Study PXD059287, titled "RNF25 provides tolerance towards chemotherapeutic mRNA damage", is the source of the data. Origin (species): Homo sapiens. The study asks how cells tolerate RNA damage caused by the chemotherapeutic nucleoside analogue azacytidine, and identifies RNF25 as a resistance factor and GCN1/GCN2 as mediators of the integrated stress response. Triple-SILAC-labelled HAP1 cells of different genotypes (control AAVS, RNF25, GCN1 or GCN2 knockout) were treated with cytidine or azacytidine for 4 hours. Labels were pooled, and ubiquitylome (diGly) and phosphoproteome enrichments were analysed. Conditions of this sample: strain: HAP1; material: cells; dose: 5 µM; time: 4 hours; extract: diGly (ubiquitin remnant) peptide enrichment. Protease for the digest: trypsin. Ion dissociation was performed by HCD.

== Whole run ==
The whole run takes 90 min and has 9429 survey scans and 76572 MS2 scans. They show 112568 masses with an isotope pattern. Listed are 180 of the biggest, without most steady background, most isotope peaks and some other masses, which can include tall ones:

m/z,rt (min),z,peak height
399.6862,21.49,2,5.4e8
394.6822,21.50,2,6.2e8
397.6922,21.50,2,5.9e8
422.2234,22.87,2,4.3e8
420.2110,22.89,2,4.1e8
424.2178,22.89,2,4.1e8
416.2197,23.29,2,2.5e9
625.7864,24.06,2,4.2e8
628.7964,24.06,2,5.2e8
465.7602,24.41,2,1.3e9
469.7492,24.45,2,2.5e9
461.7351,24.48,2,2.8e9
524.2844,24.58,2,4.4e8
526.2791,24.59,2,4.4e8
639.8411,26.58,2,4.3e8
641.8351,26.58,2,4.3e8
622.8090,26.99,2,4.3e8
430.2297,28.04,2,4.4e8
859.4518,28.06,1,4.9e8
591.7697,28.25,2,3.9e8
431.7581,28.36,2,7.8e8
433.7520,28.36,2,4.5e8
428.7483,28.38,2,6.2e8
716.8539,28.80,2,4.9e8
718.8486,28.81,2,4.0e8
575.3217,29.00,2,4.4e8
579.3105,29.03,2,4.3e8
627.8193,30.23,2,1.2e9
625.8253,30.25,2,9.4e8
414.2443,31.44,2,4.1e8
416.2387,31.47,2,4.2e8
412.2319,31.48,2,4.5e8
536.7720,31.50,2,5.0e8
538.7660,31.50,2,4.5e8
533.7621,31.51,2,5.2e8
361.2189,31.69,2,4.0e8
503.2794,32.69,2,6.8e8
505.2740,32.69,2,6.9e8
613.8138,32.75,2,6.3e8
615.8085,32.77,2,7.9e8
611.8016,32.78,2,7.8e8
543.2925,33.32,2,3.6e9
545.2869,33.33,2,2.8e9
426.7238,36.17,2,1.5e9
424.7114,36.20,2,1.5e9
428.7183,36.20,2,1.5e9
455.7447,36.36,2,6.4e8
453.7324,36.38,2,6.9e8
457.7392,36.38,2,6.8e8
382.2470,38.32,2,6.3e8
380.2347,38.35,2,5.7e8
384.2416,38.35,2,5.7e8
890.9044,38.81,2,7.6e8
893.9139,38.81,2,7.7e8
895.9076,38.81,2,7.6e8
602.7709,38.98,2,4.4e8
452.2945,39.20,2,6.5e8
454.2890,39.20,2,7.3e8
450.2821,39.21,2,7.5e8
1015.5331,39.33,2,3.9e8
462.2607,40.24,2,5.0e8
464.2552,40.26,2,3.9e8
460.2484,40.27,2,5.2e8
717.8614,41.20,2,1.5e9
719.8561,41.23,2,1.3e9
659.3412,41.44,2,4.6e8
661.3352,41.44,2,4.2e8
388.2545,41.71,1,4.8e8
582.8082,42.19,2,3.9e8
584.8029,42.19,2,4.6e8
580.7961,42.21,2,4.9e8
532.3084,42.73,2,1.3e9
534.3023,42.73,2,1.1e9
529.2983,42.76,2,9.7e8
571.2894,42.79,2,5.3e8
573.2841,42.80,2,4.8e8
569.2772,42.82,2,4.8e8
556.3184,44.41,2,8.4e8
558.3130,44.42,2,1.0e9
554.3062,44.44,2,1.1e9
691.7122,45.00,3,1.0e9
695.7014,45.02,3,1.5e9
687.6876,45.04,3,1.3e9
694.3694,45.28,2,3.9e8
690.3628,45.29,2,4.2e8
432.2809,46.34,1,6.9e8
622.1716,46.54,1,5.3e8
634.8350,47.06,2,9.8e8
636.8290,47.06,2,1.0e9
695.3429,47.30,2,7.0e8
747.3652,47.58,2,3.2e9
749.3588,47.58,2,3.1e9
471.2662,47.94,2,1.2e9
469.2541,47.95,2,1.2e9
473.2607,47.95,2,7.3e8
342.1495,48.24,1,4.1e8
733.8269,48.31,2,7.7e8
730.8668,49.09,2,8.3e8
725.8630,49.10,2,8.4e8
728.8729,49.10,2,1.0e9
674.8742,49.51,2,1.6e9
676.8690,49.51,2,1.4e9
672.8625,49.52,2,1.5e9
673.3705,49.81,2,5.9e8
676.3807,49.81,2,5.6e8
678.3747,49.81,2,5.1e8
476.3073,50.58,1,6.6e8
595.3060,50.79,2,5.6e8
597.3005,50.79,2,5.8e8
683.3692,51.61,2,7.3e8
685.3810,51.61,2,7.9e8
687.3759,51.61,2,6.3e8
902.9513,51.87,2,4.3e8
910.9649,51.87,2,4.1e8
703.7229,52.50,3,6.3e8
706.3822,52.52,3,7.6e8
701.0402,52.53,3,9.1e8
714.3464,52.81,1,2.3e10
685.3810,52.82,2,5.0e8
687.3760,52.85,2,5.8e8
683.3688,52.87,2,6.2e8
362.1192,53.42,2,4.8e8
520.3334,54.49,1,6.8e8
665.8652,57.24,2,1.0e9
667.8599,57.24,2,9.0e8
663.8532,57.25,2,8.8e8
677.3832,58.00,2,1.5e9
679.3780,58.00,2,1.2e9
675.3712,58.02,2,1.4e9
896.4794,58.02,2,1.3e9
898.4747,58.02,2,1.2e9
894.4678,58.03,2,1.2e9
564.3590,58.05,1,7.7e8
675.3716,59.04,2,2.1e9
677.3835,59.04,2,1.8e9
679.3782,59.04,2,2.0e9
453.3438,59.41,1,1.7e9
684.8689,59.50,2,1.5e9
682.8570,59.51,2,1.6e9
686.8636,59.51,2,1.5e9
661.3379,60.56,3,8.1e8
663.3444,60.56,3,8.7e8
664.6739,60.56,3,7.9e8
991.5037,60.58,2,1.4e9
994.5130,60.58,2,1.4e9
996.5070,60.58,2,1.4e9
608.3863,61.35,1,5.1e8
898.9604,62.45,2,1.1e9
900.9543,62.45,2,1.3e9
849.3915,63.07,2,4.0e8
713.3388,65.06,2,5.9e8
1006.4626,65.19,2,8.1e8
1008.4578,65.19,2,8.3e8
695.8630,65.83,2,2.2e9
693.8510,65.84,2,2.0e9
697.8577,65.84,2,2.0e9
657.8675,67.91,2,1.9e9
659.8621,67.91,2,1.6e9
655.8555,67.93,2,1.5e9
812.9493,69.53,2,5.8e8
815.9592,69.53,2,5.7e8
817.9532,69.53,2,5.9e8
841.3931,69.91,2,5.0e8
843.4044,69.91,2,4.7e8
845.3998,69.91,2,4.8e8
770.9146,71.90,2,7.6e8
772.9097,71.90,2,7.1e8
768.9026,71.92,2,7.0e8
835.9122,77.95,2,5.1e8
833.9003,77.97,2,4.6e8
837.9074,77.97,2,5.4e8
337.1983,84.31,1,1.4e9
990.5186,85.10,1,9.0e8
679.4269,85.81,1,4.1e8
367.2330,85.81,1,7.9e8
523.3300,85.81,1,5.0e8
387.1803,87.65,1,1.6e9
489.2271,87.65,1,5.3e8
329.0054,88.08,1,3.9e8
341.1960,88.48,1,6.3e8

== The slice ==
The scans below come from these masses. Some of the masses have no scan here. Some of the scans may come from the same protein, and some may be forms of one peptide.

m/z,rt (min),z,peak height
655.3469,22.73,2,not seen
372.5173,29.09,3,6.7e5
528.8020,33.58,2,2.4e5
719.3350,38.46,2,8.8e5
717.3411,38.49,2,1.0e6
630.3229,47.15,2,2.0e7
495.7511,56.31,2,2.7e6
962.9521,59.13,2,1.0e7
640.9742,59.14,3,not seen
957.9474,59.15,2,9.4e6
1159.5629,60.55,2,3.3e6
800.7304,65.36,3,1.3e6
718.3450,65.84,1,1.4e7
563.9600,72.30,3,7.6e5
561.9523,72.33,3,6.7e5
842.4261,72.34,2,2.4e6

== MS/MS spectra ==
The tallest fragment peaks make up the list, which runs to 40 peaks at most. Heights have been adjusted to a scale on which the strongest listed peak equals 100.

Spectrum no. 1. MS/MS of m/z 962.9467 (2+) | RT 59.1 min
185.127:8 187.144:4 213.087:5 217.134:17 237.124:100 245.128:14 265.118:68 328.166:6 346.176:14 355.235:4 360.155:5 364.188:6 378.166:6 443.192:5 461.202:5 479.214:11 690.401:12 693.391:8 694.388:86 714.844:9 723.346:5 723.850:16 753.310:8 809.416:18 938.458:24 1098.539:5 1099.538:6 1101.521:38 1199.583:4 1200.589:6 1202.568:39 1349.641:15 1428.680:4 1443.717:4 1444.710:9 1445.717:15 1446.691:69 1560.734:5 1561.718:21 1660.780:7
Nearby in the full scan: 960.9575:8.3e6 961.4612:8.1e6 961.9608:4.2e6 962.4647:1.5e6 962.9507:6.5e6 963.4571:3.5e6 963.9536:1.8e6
Candidate: TYVDPFTYEDPNQAVR[+10.0083]
P(correct): 99%
Protein: Ephrin type-A receptor 4 (EPHA4, P54764)
Peak assignments: 185.13 is y1 | 355.24 is y3 | 694.39 is y6 | 809.42 is y7 | 938.46 is y8 | 1101.52 is y9 | 1202.57 is y10 | 1349.64 is y11 | 1446.69 is y12 | 723.85 is y12++ | 1561.72 is y13 | 1660.78 is y14 | 265.12 is b2 | 364.19 is b3 | 479.21 is b4 | 1428.68 is y12-H2O | 714.84 is y12-H2O++ | 346.18 is b3-H2O | 461.20 is b4-H2O | 237.12 is a2 | 213.09 is internal DP | 217.13 is internal PF-CO | 245.13 is internal PF | 360.16 is internal DPF | 378.17 is internal YVD | 753.31 is internal PFTYED

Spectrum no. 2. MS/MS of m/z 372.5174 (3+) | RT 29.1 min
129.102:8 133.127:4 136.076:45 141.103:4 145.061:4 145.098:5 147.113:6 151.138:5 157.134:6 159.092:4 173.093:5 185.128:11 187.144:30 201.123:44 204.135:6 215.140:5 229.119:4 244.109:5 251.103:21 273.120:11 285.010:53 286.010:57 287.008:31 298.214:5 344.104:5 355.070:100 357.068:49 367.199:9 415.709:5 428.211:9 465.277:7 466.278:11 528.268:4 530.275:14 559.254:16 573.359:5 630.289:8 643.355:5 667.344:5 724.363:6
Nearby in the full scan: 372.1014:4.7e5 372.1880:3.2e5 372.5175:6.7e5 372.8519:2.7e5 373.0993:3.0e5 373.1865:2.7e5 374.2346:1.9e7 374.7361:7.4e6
Candidate: DIYDK[+114.0429]YGK
P(correct): 98%
Protein: DnaJ homolog subfamily B member 6 (DNAJB6, O75190)
Peak assignments: 147.11 is y1 | 204.14 is y2 | 367.20 is y3 | 724.36 is y5 | 229.12 is b2 | 129.10 is y1-H2O | 201.12 is a2 | 136.08 is imm. Y

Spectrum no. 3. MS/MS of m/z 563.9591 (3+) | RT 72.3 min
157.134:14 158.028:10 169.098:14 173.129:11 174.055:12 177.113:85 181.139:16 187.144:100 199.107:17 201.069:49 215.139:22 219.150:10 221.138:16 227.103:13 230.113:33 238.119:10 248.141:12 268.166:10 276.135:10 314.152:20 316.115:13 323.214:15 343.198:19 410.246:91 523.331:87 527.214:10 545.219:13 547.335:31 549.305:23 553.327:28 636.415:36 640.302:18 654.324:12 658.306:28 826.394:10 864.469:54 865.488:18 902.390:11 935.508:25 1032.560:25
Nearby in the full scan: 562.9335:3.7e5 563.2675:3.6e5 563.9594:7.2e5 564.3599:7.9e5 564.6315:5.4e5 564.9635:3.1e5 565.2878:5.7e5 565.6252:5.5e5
Candidate: TQADELPAC[+125.0477]LLSAAR[+6.0201]
P(correct): 90%
Protein: Serine/threonine-protein kinase A-Raf (ARAF, P10398)
Peak assignments: 181.14 is y1 | 323.21 is y3 | 410.25 is y4 | 523.33 is y5 | 636.42 is y6 | 864.47 is y7 | 935.51 is y8 | 1032.56 is y9 | 230.11 is b2 | 545.22 is b5 | 658.31 is b6 | 826.39 is b8 | 527.21 is b5-H2O | 169.10 is internal PA | 316.12 is internal ADE | 343.20 is internal LSAA

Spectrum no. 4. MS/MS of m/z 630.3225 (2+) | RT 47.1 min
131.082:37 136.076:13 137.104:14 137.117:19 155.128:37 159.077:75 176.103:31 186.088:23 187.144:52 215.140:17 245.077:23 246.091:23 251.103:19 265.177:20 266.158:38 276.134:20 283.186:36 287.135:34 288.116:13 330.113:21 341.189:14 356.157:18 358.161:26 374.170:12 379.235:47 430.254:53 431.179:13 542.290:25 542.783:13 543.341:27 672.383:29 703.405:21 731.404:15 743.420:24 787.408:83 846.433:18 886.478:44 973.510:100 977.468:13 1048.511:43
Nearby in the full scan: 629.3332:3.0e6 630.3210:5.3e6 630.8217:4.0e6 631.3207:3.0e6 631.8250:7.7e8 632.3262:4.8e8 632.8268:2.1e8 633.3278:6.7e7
Candidate: TGQSVDELFQK[+8.0142]
P(correct): 99%
Protein: Ras-related protein Rab-24 (RAB24, Q969Q5)
Peak assignments: 155.13 is y1 | 283.19 is y2 | 430.25 is y3 | 543.34 is y4 | 672.38 is y5 | 787.41 is y6 | 886.48 is y7 | 973.51 is y8 | 159.08 is b2 | 287.14 is b3 | 374.17 is b4 | 977.47 is b9 | 137.12 is y1-H2O | 265.18 is y2-H2O | 266.16 is y2-NH3 | 542.29 is y9-H2O++ | 356.16 is b4-H2O | 131.08 is a2 | 186.09 is internal GQ | 245.08 is internal DE | 276.13 is internal FQ | 358.16 is internal DEL | 431.18 is internal SVDE

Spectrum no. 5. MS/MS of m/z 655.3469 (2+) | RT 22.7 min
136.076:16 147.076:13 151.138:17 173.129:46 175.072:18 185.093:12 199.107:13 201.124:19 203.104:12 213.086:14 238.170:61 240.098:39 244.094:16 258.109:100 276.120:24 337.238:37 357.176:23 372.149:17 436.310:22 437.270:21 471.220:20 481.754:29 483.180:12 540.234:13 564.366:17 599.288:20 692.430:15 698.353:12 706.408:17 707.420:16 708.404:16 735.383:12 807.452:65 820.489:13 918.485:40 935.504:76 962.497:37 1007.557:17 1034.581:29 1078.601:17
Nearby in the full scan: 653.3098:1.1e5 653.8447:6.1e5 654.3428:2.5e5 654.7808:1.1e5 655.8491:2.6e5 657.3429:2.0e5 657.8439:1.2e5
Candidate: SSTVQDQQVVSK[+4.0251]
P(correct): 99%
Protein: Actin-binding protein WASF3 (WASF3, Q9UPY6)
Peak assignments: 151.14 is y1 | 238.17 is y2 | 337.24 is y3 | 436.31 is y4 | 564.37 is y5 | 692.43 is y6 | 807.45 is y7 | 935.50 is y8 | 1034.58 is y9 | 175.07 is b2 | 276.12 is b3 | 918.49 is y8-NH3 | 258.11 is b3-H2O | 357.18 is b4-H2O | 147.08 is a2 | 173.13 is internal TV-CO | 201.12 is internal TV | 244.09 is internal QD | 372.15 is internal QDQ | 471.22 is internal VQDQ

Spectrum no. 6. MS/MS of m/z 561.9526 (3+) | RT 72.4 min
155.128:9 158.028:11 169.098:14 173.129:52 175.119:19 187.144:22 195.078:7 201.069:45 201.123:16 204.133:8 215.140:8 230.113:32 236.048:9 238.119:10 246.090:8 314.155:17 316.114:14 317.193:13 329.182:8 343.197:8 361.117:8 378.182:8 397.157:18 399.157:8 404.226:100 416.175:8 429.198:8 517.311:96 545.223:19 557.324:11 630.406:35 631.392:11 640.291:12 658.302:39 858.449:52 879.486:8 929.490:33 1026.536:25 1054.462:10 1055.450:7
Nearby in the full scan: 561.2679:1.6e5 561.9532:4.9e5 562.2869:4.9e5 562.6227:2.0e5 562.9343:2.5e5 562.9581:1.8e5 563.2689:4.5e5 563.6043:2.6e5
Compared with scan 3, this peptide measures about 6.02 Da lighter. The peaks in common include scan 3's b2, b5 and b6. Moved by the same mass: scan 3's y1 to 175.12, y3 to 317.19, y4 to 404.23, y5 to 517.31, y7 to 858.45.
Candidate: TQADELPAC[+125.0477]LLSAAR
P(correct): 90%
Protein: Serine/threonine-protein kinase A-Raf (ARAF, P10398)
Peak assignments: 175.12 is y1 | 317.19 is y3 | 404.23 is y4 | 517.31 is y5 | 858.45 is y7 | 929.49 is y8 | 1026.54 is y9 | 230.11 is b2 | 416.18 is b4 | 545.22 is b5 | 658.30 is b6 | 1054.46 is b9 | 399.16 is b4-NH3 | 640.29 is b6-H2O | 169.10 is internal PA | 173.13 is internal LS-CO | 201.12 is internal LS | 316.11 is internal ADE | 343.20 is internal LSAA | 397.16 is internal PAC[+125.0477] | 429.20 is internal ADEL

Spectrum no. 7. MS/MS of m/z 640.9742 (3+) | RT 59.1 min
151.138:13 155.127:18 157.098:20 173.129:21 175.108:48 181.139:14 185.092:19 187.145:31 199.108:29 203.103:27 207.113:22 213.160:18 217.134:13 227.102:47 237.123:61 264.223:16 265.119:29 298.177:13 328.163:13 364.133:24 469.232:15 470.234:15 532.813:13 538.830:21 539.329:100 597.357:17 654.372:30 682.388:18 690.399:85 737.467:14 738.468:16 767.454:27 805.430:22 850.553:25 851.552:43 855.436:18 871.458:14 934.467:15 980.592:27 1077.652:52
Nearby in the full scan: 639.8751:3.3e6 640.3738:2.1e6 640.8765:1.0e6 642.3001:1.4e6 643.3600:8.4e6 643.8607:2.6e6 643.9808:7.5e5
Relative to scan 1, the neutral mass is about 3.98 Da lighter. Recurring here: scan 1's b2. Moved by the same mass: scan 1's y6 to 690.40, y7 to 805.43, y8 to 934.47.
Candidate: TYVDPFTYEDPNQAVR[+6.0201]
P(correct): 90%
Protein: Ephrin type-A receptor 4 (EPHA4, P54764)
Peak assignments: 181.14 is y1 | 690.40 is y6 | 805.43 is y7 | 934.47 is y8 | 265.12 is b2 | 237.12 is a2

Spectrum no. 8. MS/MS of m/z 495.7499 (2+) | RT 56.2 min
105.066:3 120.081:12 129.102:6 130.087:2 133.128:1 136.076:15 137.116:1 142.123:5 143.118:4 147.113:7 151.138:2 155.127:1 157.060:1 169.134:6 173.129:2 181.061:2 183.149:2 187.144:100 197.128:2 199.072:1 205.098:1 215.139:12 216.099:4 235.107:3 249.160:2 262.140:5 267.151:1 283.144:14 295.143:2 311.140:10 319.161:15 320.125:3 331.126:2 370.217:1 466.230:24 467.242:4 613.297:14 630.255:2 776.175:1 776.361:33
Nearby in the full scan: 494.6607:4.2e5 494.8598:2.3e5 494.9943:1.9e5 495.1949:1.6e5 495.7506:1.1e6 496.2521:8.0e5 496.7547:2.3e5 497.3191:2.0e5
Candidate: TIYFFGDK
P(correct): 99%
Protein: Phosphomannomutase 2 (PMM2, O15305)
Peak assignments: 147.11 is y1 | 262.14 is y2 | 319.16 is y3 | 466.23 is y4 | 613.30 is y5 | 776.36 is y6 | 215.14 is b2 | 129.10 is y1-H2O | 130.09 is y1-NH3 | 197.13 is b2-H2O | 187.14 is a2 | 205.10 is internal FG | 267.15 is internal FF-CO | 283.14 is internal YF-CO | 295.14 is internal FF | 311.14 is internal YF | 320.13 is internal FGD | 120.08 is imm. F | 136.08 is imm. Y

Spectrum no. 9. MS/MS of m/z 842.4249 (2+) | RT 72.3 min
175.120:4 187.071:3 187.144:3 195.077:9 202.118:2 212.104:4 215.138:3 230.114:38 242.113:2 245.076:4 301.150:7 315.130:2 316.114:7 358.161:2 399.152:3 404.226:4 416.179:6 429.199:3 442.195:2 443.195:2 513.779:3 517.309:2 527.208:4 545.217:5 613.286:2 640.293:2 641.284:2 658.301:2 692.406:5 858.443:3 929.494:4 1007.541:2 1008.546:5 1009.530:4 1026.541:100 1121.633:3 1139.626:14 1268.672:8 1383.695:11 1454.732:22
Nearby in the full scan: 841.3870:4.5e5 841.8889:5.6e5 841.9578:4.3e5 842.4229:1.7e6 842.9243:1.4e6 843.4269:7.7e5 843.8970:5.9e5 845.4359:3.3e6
Same neutral mass as scan 6, at another charge and at about the same time. Recurring here: scan 6's b5, b6, y1, y4, y5, y7, y8 and y9.
Candidate: TQADELPAC[+125.0477]LLSAAR
P(correct): 90%
Protein: Serine/threonine-protein kinase A-Raf (ARAF, P10398)
Peak assignments: 175.12 is y1 | 404.23 is y4 | 517.31 is y5 | 858.44 is y7 | 929.49 is y8 | 1026.54 is y9 | 513.78 is y9++ | 1139.63 is y10 | 1268.67 is y11 | 1383.70 is y12 | 1454.73 is y13 | 230.11 is b2 | 301.15 is b3 | 416.18 is b4 | 545.22 is b5 | 658.30 is b6 | 1008.55 is y9-H2O | 1009.53 is y9-NH3 | 1121.63 is y10-H2O | 212.10 is b2-H2O | 399.15 is b4-NH3 | 527.21 is b5-H2O | 640.29 is b6-H2O | 641.28 is b6-NH3 | 202.12 is a2 | 187.07 is internal AD | 245.08 is internal DE | 315.13 is internal QAD | 316.11 is internal ADE | 358.16 is internal DEL | 429.20 is internal ADEL

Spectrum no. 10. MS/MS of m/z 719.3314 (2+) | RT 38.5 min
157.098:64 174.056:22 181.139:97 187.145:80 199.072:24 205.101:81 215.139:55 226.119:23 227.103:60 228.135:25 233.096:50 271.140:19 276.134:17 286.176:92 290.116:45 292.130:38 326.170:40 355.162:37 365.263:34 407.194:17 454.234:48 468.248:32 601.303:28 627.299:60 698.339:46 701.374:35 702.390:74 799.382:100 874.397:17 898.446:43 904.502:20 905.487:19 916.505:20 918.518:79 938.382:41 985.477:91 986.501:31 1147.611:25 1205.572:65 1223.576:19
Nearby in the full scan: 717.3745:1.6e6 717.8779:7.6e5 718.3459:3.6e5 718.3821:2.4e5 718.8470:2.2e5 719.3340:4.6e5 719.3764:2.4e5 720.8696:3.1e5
Candidate: TMGYSVTAPEDTR[+10.0083]
P(correct): 99%
Protein: Phosphomannomutase 2 (PMM2, O15305)
Peak assignments: 286.18 is y2 | 627.30 is y5 | 698.34 is y6 | 799.38 is y7 | 898.45 is y8 | 985.48 is y9 | 1205.57 is y11 | 233.10 is b2 | 290.12 is b3 | 205.10 is a2 | 407.19 is internal GYSV

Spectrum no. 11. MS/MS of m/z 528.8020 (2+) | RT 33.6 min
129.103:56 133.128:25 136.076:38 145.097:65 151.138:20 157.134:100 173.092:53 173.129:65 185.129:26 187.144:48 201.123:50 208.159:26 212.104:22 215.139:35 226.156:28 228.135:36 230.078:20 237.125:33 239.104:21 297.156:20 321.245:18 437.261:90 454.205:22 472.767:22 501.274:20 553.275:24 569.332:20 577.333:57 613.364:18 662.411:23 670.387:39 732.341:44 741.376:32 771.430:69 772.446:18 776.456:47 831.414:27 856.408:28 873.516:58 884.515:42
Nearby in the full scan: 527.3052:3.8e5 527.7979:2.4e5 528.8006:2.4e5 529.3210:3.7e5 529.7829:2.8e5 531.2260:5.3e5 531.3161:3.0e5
Candidate: TALTTTISSR[+6.0201]
P(correct): 80%
Protein: Methylthioribose-1-phosphate isomerase (MRI1, Q9BV20), if the peptide is right
Peak assignments: 569.33 is y5 | 670.39 is y6 | 771.43 is y7 | 884.52 is y8 | 173.09 is b2 | 145.10 is a2

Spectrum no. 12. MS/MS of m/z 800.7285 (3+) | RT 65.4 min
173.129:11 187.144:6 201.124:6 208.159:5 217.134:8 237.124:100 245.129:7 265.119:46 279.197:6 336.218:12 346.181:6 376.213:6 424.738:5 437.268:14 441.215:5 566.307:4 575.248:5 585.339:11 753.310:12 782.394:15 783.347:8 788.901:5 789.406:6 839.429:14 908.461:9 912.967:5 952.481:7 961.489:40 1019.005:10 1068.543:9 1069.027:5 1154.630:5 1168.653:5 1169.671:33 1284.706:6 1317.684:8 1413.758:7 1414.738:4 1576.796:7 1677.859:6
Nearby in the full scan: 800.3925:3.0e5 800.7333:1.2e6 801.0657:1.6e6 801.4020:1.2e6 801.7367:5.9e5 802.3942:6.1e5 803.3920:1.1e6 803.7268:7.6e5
Against scan 7, the neutral mass is about 479.26 Da heavier. The peaks in common include scan 7's b2. Shifted by that mass: scan 7's y6 to 1169.67 (y10 here), y7 to 1284.71 (y11 here), y8 to 1413.76 (y12 here).
Candidate: TYVDPFTYEDPNQAVR[+6.0201]EFAK[+4.0251]
P(correct): 90%
Protein: Ephrin type-A receptor 4 (EPHA4, P54764)
Peak assignments: 1169.67 is y10 | 585.34 is y10++ | 1284.71 is y11 | 1413.76 is y12 | 1576.80 is y13 | 788.90 is y13++ | 1677.86 is y14 | 839.43 is y14++ | 912.97 is y15++ | 961.49 is y16++ | 1019.01 is y17++ | 1068.54 is y18++ | 265.12 is b2 | 952.48 is y16-H2O++ | 346.18 is b3-H2O | 237.12 is a2 | 217.13 is internal PF-CO | 245.13 is internal PF | 753.31 is internal PFTYED | 789.41 is y13++ 13C

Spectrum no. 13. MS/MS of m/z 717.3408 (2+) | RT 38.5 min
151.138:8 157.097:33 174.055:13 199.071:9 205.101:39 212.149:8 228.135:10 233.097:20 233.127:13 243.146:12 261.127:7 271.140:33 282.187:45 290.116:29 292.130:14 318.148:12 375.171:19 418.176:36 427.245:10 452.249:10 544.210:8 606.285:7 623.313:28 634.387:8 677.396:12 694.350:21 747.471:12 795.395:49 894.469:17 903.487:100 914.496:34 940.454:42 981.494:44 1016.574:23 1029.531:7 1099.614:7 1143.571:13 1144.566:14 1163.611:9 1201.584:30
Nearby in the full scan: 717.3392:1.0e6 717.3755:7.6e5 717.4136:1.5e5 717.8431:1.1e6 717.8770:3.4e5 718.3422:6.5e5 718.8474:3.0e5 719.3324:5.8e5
Against scan 10, this peptide measures about 3.98 Da lighter. Shared peaks include scan 10's b2 and b3. Shifted by that mass: scan 10's y2 to 282.19, y5 to 623.31, y6 to 694.35, y7 to 795.40, y8 to 894.47.
Candidate: TMGYSVTAPEDTR[+6.0201]
P(correct): 99%
Protein: Phosphomannomutase 2 (PMM2, O15305)
Peak assignments: 282.19 is y2 | 623.31 is y5 | 694.35 is y6 | 795.40 is y7 | 894.47 is y8 | 981.49 is y9 | 1144.57 is y10 | 1201.58 is y11 | 233.10 is b2 | 290.12 is b3 | 606.29 is y5-NH3 | 205.10 is a2

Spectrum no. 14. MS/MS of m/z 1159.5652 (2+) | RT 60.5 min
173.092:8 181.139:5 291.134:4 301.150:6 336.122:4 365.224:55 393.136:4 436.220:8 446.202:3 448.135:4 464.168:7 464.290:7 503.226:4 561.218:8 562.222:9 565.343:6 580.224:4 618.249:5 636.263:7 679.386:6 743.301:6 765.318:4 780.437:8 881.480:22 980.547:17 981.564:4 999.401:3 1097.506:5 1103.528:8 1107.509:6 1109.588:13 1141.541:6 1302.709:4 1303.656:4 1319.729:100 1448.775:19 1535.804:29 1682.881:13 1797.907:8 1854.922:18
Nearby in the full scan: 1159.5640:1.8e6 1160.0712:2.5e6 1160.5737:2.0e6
Candidate: TAAGYGDFSEPLEVTTNTVPSR[+6.0201]
P(correct): 99%
Protein: Ephrin type-A receptor 4 (EPHA4, P54764)
Peak assignments: 181.14 is y1 | 365.22 is y3 | 464.29 is y4 | 565.34 is y5 | 679.39 is y6 | 780.44 is y7 | 881.48 is y8 | 980.55 is y9 | 1109.59 is y10 | 1319.73 is y12 | 1448.78 is y13 | 1535.80 is y14 | 1682.88 is y15 | 1797.91 is y16 | 1854.92 is y17 | 173.09 is b2 | 301.15 is b4 | 636.26 is b7 | 999.40 is b10 | 1302.71 is y12-NH3 | 446.20 is b5-H2O | 503.23 is b6-H2O | 618.25 is b7-H2O | 765.32 is b8-H2O | 336.12 is internal YGD

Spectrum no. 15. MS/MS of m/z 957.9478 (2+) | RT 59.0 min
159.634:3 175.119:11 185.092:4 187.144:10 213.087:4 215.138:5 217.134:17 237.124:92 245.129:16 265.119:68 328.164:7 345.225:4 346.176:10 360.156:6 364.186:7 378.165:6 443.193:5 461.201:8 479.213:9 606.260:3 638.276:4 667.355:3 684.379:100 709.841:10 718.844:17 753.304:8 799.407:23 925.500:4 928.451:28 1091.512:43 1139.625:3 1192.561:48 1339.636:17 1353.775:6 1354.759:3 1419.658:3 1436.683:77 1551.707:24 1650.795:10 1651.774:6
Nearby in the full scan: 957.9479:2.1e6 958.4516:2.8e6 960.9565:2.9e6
Against scan 7, this peptide measures about 6.02 Da lighter. Recurring here: scan 7's b2. Shifted by that mass: that scan's y1 to 175.12, y6 to 684.38, y7 to 799.41, y8 to 928.45.
Candidate: TYVDPFTYEDPNQAVR
P(correct): 99%
Protein: Ephrin type-A receptor 4 (EPHA4, P54764)
Peak assignments: 175.12 is y1 | 345.23 is y3 | 684.38 is y6 | 799.41 is y7 | 928.45 is y8 | 1091.51 is y9 | 1192.56 is y10 | 1339.64 is y11 | 1436.68 is y12 | 718.84 is y12++ | 1551.71 is y13 | 265.12 is b2 | 364.19 is b3 | 479.21 is b4 | 667.36 is y6-NH3 | 1419.66 is y12-NH3 | 709.84 is y12-H2O++ | 346.18 is b3-H2O | 461.20 is b4-H2O | 237.12 is a2 | 185.09 is internal DP-CO | 213.09 is internal DP | 217.13 is internal PF-CO | 245.13 is internal PF | 360.16 is internal DPF | 378.17 is internal YVD

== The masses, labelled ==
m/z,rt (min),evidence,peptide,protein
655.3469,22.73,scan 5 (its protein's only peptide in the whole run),SSTVQDQQVVSK[+4.0251],WASF3 (rests on one peptide)
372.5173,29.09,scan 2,DIYDK[+114.0429]YGK,DNAJB6
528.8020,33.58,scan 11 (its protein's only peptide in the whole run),TALTTTISSR[+6.0201] (uncertain),"MRI1, if the peptide is right (rests on one peptide)"
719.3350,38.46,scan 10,TMGYSVTAPEDTR[+10.0083],PMM2
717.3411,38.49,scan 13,TMGYSVTAPEDTR[+6.0201],PMM2
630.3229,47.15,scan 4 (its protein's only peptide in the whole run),TGQSVDELFQK[+8.0142],RAB24 (rests on one peptide)
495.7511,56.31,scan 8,TIYFFGDK,PMM2
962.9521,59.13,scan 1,TYVDPFTYEDPNQAVR[+10.0083],EPHA4
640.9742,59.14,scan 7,TYVDPFTYEDPNQAVR[+6.0201],EPHA4
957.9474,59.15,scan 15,TYVDPFTYEDPNQAVR,EPHA4
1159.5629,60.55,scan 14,TAAGYGDFSEPLEVTTNTVPSR[+6.0201],EPHA4
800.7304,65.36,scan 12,TYVDPFTYEDPNQAVR[+6.0201]EFAK[+4.0251],EPHA4
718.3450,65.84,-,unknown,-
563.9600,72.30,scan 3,TQADELPAC[+125.0477]LLSAAR[+6.0201],ARAF
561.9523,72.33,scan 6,TQADELPAC[+125.0477]LLSAAR,ARAF
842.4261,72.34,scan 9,TQADELPAC[+125.0477]LLSAAR,ARAF

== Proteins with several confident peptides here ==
- Scans 1, 7, 12, 14 and 15: 3 peptides of Ephrin type-A receptor 4 (EPHA4, P54764). These scans cover residues 517-538 and 595-614 of its 986 residues.
- Scans 8, 10 and 13: 2 peptides of Phosphomannomutase 2 (PMM2, O15305). These scans cover residues 203-210 and 226-238 of its 246 residues.